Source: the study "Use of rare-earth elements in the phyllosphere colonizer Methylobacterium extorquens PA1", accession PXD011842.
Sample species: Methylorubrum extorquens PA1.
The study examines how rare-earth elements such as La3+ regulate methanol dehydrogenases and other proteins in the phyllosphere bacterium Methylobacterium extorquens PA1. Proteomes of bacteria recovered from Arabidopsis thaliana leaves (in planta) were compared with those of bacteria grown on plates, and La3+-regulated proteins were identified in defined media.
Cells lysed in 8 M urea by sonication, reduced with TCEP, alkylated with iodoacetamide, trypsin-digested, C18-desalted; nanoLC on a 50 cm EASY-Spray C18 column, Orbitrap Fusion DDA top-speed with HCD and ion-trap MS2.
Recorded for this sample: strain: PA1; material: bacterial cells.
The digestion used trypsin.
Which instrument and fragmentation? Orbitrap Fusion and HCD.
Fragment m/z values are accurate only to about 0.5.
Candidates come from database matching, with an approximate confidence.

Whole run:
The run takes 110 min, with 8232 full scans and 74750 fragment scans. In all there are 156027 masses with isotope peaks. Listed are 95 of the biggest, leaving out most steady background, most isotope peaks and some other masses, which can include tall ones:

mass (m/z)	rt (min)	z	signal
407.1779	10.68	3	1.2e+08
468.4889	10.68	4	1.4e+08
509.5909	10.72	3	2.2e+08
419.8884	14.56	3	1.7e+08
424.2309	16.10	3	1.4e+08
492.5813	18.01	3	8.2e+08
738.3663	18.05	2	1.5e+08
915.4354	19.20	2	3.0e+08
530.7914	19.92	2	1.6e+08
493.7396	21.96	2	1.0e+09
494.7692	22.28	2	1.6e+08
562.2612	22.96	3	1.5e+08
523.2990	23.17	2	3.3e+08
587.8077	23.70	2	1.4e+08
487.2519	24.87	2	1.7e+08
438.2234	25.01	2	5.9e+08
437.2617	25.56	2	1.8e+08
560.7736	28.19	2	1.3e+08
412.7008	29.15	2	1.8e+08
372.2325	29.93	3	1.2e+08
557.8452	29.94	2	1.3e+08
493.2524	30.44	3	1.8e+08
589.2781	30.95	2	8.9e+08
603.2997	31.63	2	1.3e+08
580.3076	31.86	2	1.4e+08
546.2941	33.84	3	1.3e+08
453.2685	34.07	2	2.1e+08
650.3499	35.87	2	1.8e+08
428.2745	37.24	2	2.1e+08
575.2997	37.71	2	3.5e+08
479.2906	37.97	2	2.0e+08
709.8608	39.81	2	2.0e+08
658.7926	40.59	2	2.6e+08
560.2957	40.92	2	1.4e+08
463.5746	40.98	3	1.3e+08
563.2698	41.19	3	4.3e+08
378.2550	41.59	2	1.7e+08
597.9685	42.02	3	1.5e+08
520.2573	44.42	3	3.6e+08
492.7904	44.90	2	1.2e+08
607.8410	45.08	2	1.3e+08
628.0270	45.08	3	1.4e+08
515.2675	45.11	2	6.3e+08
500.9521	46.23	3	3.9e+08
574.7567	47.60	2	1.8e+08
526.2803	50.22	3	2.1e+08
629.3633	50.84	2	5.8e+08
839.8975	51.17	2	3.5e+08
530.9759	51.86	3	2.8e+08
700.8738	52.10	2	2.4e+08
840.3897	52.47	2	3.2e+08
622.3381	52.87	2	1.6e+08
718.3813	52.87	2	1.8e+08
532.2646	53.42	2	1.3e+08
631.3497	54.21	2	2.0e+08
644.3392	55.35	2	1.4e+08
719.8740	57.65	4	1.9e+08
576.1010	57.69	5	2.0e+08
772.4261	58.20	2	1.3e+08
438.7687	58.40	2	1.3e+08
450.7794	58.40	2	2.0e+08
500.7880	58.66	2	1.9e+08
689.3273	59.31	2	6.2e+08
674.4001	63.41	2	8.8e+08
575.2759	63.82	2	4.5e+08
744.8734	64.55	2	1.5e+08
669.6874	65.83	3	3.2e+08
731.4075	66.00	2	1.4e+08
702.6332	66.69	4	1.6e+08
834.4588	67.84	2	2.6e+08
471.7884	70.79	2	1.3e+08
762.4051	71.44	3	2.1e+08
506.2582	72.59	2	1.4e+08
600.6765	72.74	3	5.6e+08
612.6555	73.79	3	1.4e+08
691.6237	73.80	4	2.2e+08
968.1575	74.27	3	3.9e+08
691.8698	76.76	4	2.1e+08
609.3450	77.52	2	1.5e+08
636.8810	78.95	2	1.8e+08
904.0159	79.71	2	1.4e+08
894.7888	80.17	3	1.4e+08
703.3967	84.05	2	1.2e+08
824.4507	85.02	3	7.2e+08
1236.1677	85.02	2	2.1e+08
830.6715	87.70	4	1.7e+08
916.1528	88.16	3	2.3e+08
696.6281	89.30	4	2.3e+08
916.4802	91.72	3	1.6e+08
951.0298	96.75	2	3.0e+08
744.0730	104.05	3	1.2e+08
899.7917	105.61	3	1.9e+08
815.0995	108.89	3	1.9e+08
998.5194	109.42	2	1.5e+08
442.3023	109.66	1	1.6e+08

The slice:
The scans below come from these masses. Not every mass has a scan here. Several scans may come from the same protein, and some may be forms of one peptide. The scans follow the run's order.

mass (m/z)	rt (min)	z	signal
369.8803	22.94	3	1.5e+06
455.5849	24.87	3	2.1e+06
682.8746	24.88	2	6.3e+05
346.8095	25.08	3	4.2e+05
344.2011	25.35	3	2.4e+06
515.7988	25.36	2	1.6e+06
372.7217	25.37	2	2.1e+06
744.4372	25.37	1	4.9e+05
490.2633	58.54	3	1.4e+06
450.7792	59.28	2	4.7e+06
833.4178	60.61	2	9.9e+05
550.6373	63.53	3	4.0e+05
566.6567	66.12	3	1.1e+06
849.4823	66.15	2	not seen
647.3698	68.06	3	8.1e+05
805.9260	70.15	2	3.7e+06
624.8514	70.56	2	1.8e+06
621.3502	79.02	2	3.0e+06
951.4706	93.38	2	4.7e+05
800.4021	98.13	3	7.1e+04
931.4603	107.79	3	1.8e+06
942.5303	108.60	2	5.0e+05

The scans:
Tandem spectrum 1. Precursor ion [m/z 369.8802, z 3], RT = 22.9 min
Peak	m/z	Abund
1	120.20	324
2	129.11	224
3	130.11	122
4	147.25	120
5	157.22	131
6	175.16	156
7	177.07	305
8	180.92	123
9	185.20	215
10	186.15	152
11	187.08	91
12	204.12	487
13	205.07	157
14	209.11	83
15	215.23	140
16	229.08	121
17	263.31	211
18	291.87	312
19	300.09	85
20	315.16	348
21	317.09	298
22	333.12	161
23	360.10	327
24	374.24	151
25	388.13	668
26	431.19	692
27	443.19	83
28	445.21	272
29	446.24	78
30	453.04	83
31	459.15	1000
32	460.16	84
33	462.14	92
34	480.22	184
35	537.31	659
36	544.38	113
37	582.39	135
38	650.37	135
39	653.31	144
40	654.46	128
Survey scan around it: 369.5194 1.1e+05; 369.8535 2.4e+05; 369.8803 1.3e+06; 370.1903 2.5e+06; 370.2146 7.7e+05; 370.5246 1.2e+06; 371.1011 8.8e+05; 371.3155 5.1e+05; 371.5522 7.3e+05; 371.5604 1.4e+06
Proposed sequence: IVEIAHAAGAR (0.55); alternatively another sequence or form (0.45)
From: Aminotransferase class I/II-fold pyridoxal phosphate-dependent enzyme (KEC54_15985, A0AAX3WBP1, Methylorubrum extorquens), if the peptide is right
Matched peaks: 175.16 (y1), 374.24 (y4), 445.21 (y5), 582.39 (y6), 291.87 (y6^2), 653.31 (y7), 157.22 (y1-H2O), 229.08 (y2-NH3), 185.20 (a2), 446.24 (y5 iso1)

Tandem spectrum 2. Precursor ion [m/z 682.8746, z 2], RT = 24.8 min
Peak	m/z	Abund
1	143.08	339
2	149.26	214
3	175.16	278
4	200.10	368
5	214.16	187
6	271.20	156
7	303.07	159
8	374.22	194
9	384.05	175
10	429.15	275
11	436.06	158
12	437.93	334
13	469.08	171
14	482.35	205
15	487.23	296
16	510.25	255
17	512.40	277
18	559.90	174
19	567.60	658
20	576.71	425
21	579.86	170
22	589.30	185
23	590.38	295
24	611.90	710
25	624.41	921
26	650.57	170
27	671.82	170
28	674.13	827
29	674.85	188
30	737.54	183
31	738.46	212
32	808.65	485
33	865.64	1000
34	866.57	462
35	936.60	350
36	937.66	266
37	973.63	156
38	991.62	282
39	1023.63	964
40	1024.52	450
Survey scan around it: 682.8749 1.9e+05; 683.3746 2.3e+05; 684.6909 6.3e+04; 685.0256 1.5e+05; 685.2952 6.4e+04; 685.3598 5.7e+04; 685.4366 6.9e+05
Proposed sequence: AAAQSAGALHLAQR (0.99)
From: Aminotransferase class I/II-fold pyridoxal phosphate-dependent enzyme (KEC54_15985, A0AAX3WBP1, Methylorubrum extorquens)
Matched peaks: 175.16 (y1), 374.22 (y3), 487.23 (y4), 624.41 (y5), 737.54 (y6), 808.65 (y7), 865.64 (y8), 936.60 (y9), 469.08 (y9^2), 1023.63 (y10), 512.40 (y10^2), 576.71 (y11^2), 611.90 (y12^2), 143.08 (b2), 214.16 (b3), 429.15 (b5), 991.62 (b11), 482.35 (b6-H2O), 973.63 (b11-H2O), 674.13 (precursor-H2O^2), 866.57 (y8 iso1), 937.66 (y9 iso1), 1024.52 (y10 iso1)

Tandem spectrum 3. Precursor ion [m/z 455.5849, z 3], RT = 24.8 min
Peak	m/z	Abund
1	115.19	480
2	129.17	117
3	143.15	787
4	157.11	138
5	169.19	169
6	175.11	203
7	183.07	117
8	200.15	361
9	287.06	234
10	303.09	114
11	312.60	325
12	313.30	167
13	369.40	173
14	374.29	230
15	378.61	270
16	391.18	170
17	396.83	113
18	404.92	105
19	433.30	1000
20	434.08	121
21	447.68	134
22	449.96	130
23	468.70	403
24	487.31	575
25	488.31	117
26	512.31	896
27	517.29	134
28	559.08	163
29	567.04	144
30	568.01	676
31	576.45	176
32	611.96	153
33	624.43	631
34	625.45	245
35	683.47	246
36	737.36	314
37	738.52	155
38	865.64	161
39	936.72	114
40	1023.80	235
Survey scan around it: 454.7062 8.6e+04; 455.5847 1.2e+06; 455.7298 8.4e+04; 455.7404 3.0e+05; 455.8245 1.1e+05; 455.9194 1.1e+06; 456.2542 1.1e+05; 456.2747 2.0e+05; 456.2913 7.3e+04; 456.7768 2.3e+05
The same neutral mass as scan 2, in a different charge state and at about the same time. Recurring here: that scan's y6, y8, y9, y9^2, y10, y10^2, y11^2 and y12^2.
Proposed sequence: AAAQSAGALHLAQR (0.99)
From: Aminotransferase class I/II-fold pyridoxal phosphate-dependent enzyme (KEC54_15985, A0AAX3WBP1, Methylorubrum extorquens)
Matched peaks: 175.11 (y1), 303.09 (y2), 374.29 (y3), 487.31 (y4), 624.43 (y5), 737.36 (y6), 369.40 (y6^2), 404.92 (y7^2), 865.64 (y8), 433.30 (y8^2), 936.72 (y9), 468.70 (y9^2), 1023.80 (y10), 512.31 (y10^2), 576.45 (y11^2), 611.96 (y12^2), 143.15 (b2), 157.11 (y1-H2O), 115.19 (a2), 449.96 (precursor-H2O^3), 488.31 (y4 iso1), 625.45 (y5 iso1), 738.52 (y6 iso1)

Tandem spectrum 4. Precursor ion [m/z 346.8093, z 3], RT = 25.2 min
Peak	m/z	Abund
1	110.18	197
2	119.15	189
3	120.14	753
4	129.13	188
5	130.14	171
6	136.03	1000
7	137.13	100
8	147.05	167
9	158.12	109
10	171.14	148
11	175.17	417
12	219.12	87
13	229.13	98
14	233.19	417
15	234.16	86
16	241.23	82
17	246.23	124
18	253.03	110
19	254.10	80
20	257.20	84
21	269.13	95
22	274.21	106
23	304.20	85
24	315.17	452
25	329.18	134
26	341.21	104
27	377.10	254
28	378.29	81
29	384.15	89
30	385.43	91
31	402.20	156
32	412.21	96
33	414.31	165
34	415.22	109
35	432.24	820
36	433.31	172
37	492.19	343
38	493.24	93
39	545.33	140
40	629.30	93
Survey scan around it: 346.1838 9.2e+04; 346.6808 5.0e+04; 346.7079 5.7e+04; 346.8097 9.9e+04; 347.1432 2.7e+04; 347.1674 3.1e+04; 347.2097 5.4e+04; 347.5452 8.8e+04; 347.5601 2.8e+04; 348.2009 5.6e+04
Proposed sequence: YDMHDMAR (0.99)
From: Fructose-1,6-bisphosphatase (glpX, A0A1S1NZH6, Methylorubrum extorquens)
Matched peaks: 175.17 (y1), 246.23 (y2), 377.10 (y3), 492.19 (y4), 629.30 (y5), 315.17 (y5^2), 274.21 (b4^2), 158.12 (y1-NH3), 229.13 (y2-NH3), 110.18 (imm H), 136.03 (imm Y), 378.29 (y3 iso1), 493.24 (y4 iso1)

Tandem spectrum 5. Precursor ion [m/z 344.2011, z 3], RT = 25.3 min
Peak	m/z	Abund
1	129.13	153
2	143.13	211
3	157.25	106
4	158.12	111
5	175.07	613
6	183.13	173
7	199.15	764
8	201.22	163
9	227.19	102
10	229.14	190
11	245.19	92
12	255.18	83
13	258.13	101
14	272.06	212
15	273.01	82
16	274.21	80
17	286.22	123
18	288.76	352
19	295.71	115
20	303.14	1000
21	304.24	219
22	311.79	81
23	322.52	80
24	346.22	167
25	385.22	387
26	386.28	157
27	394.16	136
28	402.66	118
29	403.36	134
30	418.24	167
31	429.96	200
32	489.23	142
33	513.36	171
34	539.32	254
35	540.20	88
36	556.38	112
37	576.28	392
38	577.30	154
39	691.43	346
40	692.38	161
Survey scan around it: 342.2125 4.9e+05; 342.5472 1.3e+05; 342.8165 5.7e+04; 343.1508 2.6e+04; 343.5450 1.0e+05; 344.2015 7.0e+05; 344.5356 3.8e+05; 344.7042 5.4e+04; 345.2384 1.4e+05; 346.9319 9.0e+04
Proposed sequence: LILDSADKR (0.99)
From: Fructose-1,6-bisphosphatase (glpX, A0A1S1NZH6, Methylorubrum extorquens)
Matched peaks: 175.07 (y1), 303.14 (y2), 418.24 (y3), 489.23 (y4), 245.19 (y4^2), 576.28 (y5), 288.76 (y5^2), 691.43 (y6), 346.22 (y6^2), 402.66 (y7^2), 227.19 (b2), 199.15 (a2), 577.30 (y5 iso1), 692.38 (y6 iso1)

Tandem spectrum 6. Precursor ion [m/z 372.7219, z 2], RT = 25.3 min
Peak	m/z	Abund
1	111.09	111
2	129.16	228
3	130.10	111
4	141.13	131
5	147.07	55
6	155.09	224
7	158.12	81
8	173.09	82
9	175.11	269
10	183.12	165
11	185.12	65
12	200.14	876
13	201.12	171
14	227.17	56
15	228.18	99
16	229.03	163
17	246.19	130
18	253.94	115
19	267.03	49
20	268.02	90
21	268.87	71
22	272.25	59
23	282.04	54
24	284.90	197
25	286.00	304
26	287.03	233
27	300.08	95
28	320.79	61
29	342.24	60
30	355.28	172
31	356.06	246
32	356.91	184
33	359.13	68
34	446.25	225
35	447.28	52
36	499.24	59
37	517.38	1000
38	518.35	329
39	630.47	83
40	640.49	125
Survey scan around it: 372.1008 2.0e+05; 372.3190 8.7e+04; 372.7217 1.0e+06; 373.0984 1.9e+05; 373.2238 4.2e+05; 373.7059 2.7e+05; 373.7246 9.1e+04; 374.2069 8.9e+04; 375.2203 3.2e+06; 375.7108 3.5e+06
Proposed sequence: NIASLAR (0.95)
From: Fructose-1,6-bisphosphatase (glpX, A0A1S1NZH6, Methylorubrum extorquens)
Matched peaks: 175.11 (y1), 246.19 (y2), 359.13 (y3), 446.25 (y4), 517.38 (y5), 630.47 (y6), 228.18 (b2), 158.12 (y1-NH3), 342.24 (y3-NH3), 282.04 (b3-NH3), 200.14 (a2), 447.28 (y4 iso1), 518.35 (y5 iso1)

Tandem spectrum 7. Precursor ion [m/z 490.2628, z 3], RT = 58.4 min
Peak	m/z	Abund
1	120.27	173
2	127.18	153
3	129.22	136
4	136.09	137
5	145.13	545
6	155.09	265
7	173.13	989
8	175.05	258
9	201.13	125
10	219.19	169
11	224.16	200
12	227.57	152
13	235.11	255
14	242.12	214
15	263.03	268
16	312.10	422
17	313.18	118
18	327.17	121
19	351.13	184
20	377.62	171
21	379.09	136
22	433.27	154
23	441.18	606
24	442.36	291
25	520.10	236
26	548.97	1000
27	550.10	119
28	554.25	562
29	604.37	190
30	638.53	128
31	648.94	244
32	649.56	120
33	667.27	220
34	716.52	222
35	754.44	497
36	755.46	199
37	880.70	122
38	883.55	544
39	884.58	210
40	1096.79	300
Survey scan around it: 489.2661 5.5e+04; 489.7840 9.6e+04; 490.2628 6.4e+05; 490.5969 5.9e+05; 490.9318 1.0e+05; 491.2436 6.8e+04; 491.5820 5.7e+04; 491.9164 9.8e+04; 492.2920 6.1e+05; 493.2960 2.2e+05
Proposed sequence: ATSLGGVESLIEHR (0.99)
From: Aminotransferase class I/II-fold pyridoxal phosphate-dependent enzyme (KEC54_15985, A0AAX3WBP1, Methylorubrum extorquens)
Matched peaks: 175.05 (y1), 312.10 (y2), 441.18 (y3), 554.25 (y4), 667.27 (y5), 754.44 (y6), 377.62 (y6^2), 883.55 (y7), 520.10 (y9^2), 1096.79 (y10), 548.97 (y10^2), 648.94 (y12^2), 173.13 (b2), 155.09 (b2-H2O), 242.12 (b3-H2O), 145.13 (a2), 433.27 (y7-H2O^2 or y12^3), 755.46 (y6 iso1), 884.58 (y7 iso1)

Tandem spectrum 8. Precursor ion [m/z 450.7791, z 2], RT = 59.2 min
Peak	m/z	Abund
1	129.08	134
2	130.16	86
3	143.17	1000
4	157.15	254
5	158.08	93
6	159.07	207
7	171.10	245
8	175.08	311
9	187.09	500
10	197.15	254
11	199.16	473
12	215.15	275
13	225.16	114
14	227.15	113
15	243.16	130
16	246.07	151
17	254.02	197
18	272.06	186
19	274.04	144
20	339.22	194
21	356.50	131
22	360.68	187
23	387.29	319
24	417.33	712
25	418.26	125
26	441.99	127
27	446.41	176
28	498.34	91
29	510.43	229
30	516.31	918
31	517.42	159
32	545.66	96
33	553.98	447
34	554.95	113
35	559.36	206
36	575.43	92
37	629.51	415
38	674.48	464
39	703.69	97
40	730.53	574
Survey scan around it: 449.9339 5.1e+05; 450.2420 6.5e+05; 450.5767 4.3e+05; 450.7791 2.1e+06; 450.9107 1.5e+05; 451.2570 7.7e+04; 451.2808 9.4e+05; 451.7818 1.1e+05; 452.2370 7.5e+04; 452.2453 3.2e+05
Proposed sequence: GLTLELVR (0.99)
From: Fructose-1,6-bisphosphatase (glpX, A0A1S1NZH6, Methylorubrum extorquens)
Matched peaks: 175.08 (y1), 274.04 (y2), 387.29 (y3), 516.31 (y4), 629.51 (y5), 730.53 (y6), 171.10 (b2), 272.06 (b3), 157.15 (y1-H2O), 498.34 (y4-H2O), 143.17 (a2), 441.99 (precursor-H2O^2), 517.42 (y4 iso1)

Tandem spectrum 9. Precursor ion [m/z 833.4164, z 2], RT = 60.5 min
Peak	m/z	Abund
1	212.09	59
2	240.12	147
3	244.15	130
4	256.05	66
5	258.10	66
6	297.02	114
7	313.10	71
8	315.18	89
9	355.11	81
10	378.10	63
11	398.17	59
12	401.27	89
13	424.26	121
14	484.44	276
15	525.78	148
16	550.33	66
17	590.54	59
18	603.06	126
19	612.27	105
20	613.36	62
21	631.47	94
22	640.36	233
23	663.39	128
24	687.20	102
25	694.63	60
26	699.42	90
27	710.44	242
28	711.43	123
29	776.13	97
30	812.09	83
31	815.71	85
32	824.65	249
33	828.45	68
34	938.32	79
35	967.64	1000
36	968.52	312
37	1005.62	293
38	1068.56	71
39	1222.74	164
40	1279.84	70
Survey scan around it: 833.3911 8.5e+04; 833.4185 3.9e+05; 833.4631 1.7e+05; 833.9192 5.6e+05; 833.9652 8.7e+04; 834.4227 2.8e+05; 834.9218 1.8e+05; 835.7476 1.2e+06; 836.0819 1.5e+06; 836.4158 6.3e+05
Proposed sequence: ASVEGPGTPC[Carbamidomethyl]PPDLLR (0.99)
From: Aminotransferase class I/II-fold pyridoxal phosphate-dependent enzyme (KEC54_15985, A0AAX3WBP1, Methylorubrum extorquens)
Matched peaks: 401.27 (y3), 710.44 (y6), 967.64 (y8), 484.44 (y8^2), 1068.56 (y9), 1222.74 (y11), 612.27 (y11^2), 1279.84 (y12), 640.36 (y12^2), 258.10 (b3), 699.42 (b8), 603.06 (y11-H2O^2), 631.47 (y12-H2O^2), 240.12 (b3-H2O), 938.32 (b10-H2O), 824.65 (precursor-H2O^2), 711.43 (y6 iso1), 968.52 (y8 iso1)

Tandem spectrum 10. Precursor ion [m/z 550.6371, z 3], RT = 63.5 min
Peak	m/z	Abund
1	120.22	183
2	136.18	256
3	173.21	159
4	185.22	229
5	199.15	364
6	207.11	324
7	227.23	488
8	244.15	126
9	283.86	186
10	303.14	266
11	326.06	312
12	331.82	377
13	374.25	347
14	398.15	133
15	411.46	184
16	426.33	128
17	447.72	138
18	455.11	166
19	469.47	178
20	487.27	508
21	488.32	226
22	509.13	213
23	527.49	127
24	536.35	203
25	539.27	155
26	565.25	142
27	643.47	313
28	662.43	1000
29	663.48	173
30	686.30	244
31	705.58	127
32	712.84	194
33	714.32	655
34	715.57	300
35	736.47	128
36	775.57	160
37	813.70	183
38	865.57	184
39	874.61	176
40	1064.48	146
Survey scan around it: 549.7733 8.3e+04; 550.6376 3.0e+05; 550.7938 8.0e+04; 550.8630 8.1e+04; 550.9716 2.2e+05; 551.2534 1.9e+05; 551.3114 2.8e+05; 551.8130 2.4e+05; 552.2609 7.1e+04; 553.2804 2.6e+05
Proposed sequence: ILN[Deamidated]GHSDVVAGVLAGAR (0.90)
From: Aminotransferase class I/II-fold pyridoxal phosphate-dependent enzyme (KEC54_15985, A0AAX3WBP1, Methylorubrum extorquens)
Matched peaks: 303.14 (y3), 374.25 (y4), 487.27 (y5), 244.15 (y5^2), 643.47 (y7), 714.32 (y8), 813.70 (y9), 712.84 (y15^2), 227.23 (b2), 536.35 (b5), 1064.48 (b11), 199.15 (a2), 488.32 (y5 iso1)

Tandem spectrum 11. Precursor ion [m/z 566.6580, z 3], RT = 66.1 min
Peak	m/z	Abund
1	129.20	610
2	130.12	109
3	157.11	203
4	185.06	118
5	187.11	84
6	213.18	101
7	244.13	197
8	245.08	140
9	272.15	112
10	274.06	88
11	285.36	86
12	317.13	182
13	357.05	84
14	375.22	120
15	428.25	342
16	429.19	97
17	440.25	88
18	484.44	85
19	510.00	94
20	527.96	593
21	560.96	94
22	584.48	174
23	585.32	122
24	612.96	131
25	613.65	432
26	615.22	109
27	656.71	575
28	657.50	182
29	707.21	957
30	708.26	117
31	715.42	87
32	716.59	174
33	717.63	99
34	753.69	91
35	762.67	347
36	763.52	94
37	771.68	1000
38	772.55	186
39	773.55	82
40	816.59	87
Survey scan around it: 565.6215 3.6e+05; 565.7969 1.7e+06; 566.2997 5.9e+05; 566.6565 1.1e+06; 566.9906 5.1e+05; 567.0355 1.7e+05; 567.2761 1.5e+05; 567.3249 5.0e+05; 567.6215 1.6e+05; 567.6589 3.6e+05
Proposed sequence: GVETSGITAIILDRPR (0.99)
From: Fructose-1,6-bisphosphatase (glpX, A0A1S1NZH6, Methylorubrum extorquens)
Matched peaks: 272.15 (y2), 428.25 (y3), 527.96 (y9^2), 584.48 (y10^2), 612.96 (y11^2), 656.71 (y12^2), 707.21 (y13^2), 771.68 (y14^2), 157.11 (b2), 816.59 (b9), 762.67 (b15^2), 129.20 (a2), 560.96 (precursor-H2O^3), 429.19 (y3 iso1)

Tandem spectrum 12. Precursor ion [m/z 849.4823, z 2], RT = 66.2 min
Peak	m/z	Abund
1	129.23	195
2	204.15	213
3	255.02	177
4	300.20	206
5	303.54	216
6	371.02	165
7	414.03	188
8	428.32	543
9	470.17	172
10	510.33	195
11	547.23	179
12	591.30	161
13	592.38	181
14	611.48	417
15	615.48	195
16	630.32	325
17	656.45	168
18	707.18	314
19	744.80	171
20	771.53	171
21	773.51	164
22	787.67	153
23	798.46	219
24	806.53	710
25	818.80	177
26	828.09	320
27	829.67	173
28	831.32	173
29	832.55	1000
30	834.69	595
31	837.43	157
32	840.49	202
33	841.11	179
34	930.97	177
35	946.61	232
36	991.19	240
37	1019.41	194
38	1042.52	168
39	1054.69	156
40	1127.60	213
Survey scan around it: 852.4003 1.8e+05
The same neutral mass as scan 11, in a different charge state and at about the same time. Recurring here: that scan's y3, y13^2 and y14^2.
Proposed sequence: GVETSGITAIILDRPR (0.90)
From: Fructose-1,6-bisphosphatase (glpX, A0A1S1NZH6, Methylorubrum extorquens)
Matched peaks: 428.32 (y3), 656.45 (y5), 1054.69 (y9), 707.18 (y13^2), 771.53 (y14^2), 1042.52 (b11), 798.46 (b9-H2O), 129.23 (a2), 840.49 (precursor-H2O^2)

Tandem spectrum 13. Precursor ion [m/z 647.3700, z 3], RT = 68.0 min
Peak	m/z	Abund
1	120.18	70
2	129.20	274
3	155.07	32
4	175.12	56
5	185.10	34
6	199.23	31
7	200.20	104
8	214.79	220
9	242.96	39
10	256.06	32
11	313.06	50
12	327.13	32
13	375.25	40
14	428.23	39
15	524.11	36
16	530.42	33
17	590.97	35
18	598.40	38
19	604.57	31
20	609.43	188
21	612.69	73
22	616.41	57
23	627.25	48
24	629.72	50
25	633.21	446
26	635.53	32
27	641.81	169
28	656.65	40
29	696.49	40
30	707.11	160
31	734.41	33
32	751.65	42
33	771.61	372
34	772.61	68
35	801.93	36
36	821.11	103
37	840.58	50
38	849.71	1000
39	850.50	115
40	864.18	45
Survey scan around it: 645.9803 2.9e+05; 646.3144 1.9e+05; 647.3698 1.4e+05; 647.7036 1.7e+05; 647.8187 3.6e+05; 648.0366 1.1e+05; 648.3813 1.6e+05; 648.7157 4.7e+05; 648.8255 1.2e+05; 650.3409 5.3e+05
Proposed sequence: [Carbamyl]-AKGVETSGITAIILDRPR (0.50); alternatively AK[Carbamyl]GVETSGITAIILDRPR (0.35); alternatively another sequence or form (0.15)
Positional isomers that this scan does not fully resolve.
From: Fructose-1,6-bisphosphatase (glpX, A0A1S1NZH6, Methylorubrum extorquens)
Matched peaks (best match): 214.79 (y3^2), 707.11 (y13^2), 771.61 (y14^2), 821.11 (y15^2), 849.71 (y16^2), 200.20 (b4^2), 629.72 (b6), 751.65 (y6-H2O), 641.81 (precursor-H2O^3)

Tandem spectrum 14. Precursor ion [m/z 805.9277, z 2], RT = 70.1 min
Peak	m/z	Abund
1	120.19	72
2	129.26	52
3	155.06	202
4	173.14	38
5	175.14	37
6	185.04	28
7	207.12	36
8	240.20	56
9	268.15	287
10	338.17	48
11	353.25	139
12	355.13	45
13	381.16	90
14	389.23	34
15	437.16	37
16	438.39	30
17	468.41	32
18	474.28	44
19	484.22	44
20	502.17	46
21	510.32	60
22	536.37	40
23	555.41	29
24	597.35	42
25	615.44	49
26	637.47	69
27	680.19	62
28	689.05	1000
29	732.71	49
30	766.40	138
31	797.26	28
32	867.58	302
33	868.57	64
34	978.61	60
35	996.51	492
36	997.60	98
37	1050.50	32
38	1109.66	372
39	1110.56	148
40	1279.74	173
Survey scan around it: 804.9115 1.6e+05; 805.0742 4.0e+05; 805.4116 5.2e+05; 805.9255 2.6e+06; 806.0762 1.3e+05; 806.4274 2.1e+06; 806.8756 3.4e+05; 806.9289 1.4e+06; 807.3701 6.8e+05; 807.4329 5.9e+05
Proposed sequence: FSPGLIETETVVYR (0.99)
From: Fructose-1,6-bisphosphatase (glpX, A0A1S1NZH6, Methylorubrum extorquens)
Matched peaks: 175.14 (y1), 338.17 (y2), 437.16 (y3), 536.37 (y4), 637.47 (y5), 766.40 (y6), 867.58 (y7), 996.51 (y8), 1109.66 (y9), 555.41 (y9^2), 1279.74 (y11), 689.05 (y12^2), 732.71 (y13^2), 389.23 (b4), 502.17 (b5), 615.44 (b6), 978.61 (y8-H2O), 484.22 (b5-H2O), 597.35 (b6-H2O), 207.12 (a2), 474.28 (a5), 868.57 (y7 iso1), 997.60 (y8 iso1), 1110.56 (y9 iso1)

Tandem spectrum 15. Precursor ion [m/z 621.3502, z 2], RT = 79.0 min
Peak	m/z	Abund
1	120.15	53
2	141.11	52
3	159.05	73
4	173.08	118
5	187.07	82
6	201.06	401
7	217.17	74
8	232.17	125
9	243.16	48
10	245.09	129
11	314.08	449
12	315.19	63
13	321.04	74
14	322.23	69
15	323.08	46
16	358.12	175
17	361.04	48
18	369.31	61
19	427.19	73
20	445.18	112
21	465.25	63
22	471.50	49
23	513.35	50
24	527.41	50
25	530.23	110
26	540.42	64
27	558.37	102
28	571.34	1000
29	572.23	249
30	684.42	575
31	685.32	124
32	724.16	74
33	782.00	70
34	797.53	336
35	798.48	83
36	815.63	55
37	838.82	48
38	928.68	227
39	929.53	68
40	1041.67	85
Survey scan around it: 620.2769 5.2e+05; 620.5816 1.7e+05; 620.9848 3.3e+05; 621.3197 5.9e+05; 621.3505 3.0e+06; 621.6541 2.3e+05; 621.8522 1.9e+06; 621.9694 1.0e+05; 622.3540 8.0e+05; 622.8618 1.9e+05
Proposed sequence: AELMLLPIEGR (0.99)
From: Fructose-1,6-bisphosphatase (glpX, A0A1S1NZH6, Methylorubrum extorquens)
Matched peaks: 232.17 (y2), 571.34 (y5), 684.42 (y6), 797.53 (y7), 928.68 (y8), 1041.67 (y9), 201.06 (b2), 314.08 (b3), 445.18 (b4), 558.37 (b5), 427.19 (b4-H2O), 540.42 (b5-H2O), 173.08 (a2), 530.23 (a5), 572.23 (y5 iso1), 685.32 (y6 iso1), 798.48 (y7 iso1), 929.53 (y8 iso1)

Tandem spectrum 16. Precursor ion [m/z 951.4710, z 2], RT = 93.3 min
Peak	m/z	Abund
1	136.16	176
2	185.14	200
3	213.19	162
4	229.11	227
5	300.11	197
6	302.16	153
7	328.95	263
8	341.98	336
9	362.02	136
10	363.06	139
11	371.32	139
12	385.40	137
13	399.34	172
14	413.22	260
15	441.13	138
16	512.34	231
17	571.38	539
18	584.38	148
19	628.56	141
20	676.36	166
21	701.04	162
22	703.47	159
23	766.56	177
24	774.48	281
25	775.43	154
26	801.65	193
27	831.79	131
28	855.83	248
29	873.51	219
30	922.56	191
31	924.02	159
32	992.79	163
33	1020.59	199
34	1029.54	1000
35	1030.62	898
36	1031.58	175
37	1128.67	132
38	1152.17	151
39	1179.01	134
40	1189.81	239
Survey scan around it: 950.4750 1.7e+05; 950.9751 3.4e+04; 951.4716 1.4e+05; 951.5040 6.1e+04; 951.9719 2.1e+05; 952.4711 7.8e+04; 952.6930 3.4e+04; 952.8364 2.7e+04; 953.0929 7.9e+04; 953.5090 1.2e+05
Proposed sequence: LDLAVDFVPMDDPEAVR (0.99)
From: Aminotransferase class I/II-fold pyridoxal phosphate-dependent enzyme (KEC54_15985, A0AAX3WBP1, Methylorubrum extorquens)
Matched peaks: 571.38 (y5), 1029.54 (y9), 1128.67 (y10), 229.11 (b2), 413.22 (b4), 512.34 (b5), 774.48 (b7), 873.51 (b8), 775.43 (b7 iso1)

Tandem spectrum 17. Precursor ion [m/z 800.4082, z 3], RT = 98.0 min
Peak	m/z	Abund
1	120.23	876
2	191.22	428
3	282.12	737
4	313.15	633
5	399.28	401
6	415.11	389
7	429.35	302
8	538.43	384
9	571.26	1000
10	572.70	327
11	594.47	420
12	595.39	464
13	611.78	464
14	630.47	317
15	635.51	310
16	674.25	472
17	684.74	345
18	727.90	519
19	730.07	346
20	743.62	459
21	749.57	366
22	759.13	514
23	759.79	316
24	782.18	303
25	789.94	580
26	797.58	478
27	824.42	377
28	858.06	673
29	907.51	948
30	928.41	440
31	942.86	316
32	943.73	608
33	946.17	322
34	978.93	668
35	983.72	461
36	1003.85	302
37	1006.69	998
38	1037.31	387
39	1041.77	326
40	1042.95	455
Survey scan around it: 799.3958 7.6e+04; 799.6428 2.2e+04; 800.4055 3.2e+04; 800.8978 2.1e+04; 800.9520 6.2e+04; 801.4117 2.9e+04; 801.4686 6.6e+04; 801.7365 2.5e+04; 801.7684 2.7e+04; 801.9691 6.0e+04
Against scan 15, this peptide measures about 1157.52 Da heavier. Recurring here: scan 15's y5, y7, y8 and y9.
Proposed sequence: EADQAAVDAMRAELMLLPIEGR (0.90)
From: Fructose-1,6-bisphosphatase (glpX, A0A1S1NZH6, Methylorubrum extorquens)
Matched peaks: 571.26 (y5), 797.58 (y7), 928.41 (y8), 1041.77 (y9), 858.06 (y15^2), 907.51 (y16^2), 942.86 (y17^2), 978.93 (y18^2), 1042.95 (y19^2)

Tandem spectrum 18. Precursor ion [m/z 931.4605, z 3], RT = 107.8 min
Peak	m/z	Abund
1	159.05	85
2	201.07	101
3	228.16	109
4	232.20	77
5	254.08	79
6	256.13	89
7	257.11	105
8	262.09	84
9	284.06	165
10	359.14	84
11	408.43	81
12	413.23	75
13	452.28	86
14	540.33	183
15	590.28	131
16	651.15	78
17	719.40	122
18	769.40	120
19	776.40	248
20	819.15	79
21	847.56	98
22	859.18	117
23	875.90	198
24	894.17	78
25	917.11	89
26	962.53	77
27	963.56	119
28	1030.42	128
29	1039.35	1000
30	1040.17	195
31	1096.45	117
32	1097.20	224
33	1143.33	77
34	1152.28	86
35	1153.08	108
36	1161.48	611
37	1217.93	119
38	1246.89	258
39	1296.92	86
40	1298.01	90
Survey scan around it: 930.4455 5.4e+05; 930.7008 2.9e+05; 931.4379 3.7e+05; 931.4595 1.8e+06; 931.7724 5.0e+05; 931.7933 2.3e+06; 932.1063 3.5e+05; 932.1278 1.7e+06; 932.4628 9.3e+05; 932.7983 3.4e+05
Proposed sequence: LSTGIEDPDDLLRDLDAALTGAHGPTE (0.90)
From: a variant or close relative of Aminotransferase class I/II-fold pyridoxal phosphate-dependent enzyme (KEC54_15985, A0AAX3WBP1, Methylorubrum extorquens)
Matched peaks: 540.33 (y5), 769.40 (y8), 1039.35 (y20^2), 1096.45 (y21^2), 1161.48 (y22^2), 1217.93 (y23^2), 1296.92 (y25^2), 894.17 (y26^3), 201.07 (b2), 359.14 (b4), 232.20 (y2-NH3), 1152.28 (y22-H2O^2), 284.06 (b3-H2O), 875.90 (y17^2 or b16-H2O^2)

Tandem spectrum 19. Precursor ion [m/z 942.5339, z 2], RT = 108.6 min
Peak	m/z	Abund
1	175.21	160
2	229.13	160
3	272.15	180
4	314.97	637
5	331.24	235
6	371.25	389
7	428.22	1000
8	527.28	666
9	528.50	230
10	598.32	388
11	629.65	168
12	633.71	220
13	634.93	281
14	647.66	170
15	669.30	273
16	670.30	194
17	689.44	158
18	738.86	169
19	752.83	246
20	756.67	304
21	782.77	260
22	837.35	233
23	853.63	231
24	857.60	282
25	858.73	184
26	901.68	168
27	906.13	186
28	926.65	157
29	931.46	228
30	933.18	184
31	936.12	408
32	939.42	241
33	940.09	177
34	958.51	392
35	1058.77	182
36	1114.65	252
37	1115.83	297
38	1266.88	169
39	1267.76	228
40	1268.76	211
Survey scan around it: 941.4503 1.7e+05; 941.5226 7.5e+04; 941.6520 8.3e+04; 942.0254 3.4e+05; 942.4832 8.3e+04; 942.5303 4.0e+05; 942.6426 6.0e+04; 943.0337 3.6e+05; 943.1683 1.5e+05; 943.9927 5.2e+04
Proposed sequence: [Carbamyl]-GDVIVAATGVTTGALLAGVR (0.90)
From: Fructose-1,6-bisphosphatase (glpX, A0A1S1NZH6, Methylorubrum extorquens)
Matched peaks: 175.21 (y1), 331.24 (y3), 756.67 (y8), 857.60 (y9), 958.51 (y10), 1114.65 (y12), 314.97 (b3), 428.22 (b4), 527.28 (b5), 598.32 (b6), 669.30 (b7), 634.93 (y14-H2O^2), 858.73 (y9 iso1)

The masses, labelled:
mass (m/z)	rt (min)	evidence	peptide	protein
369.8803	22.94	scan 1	IVEIAHAAGAR (uncertain)	Aminotransferase class I/II-fold pyridoxal phosphate-dependent enzyme (A0AAX3WBP1), if the peptide is right
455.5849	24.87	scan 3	AAAQSAGALHLAQR	Aminotransferase class I/II-fold pyridoxal phosphate-dependent enzyme (A0AAX3WBP1)
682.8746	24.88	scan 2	AAAQSAGALHLAQR	Aminotransferase class I/II-fold pyridoxal phosphate-dependent enzyme (A0AAX3WBP1)
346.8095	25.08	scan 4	YDMHDMAR	glpX
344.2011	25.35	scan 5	LILDSADKR	glpX
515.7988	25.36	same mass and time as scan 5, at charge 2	LILDSADKR	glpX
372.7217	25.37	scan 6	NIASLAR	glpX
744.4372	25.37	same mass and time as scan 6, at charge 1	NIASLAR	glpX
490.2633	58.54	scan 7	ATSLGGVESLIEHR	Aminotransferase class I/II-fold pyridoxal phosphate-dependent enzyme (A0AAX3WBP1)
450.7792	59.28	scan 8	GLTLELVR	glpX
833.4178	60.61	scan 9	ASVEGPGTPC[Carbamidomethyl]PPDLLR	Aminotransferase class I/II-fold pyridoxal phosphate-dependent enzyme (A0AAX3WBP1)
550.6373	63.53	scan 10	ILN[Deamidated]GHSDVVAGVLAGAR	Aminotransferase class I/II-fold pyridoxal phosphate-dependent enzyme (A0AAX3WBP1)
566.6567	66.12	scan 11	GVETSGITAIILDRPR	glpX
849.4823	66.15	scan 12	GVETSGITAIILDRPR	glpX
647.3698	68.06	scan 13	[Carbamyl]-AKGVETSGITAIILDRPR (site uncertain)	glpX
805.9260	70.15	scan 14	FSPGLIETETVVYR	glpX
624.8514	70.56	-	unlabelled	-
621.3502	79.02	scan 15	AELMLLPIEGR	glpX
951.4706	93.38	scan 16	LDLAVDFVPMDDPEAVR	Aminotransferase class I/II-fold pyridoxal phosphate-dependent enzyme (A0AAX3WBP1)
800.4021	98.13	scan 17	EADQAAVDAMRAELMLLPIEGR	glpX
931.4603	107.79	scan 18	LSTGIEDPDDLLRDLDAALTGAHGPTE	a variant or close relative of Aminotransferase class I/II-fold pyridoxal phosphate-dependent enzyme (A0AAX3WBP1)
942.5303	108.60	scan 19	[Carbamyl]-GDVIVAATGVTTGALLAGVR	glpX

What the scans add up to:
- Scans 2, 3, 7, 9, 10, 16 and 18: 6 peptides of Aminotransferase class I/II-fold pyridoxal phosphate-dependent enzyme (KEC54_15985, A0AAX3WBP1, Methylorubrum extorquens) or of its close relatives. Scan 1 may belong here too.
- Scans 4, 5, 6, 8, 11, 12, 13, 14, 15, 17 and 19: 10 peptides of Fructose-1,6-bisphosphatase (glpX, A0A1S1NZH6, Methylorubrum extorquens). These scans cover residues 16-23, 43-64, 155-179, 246-254 and 269-310 of its 331 residues.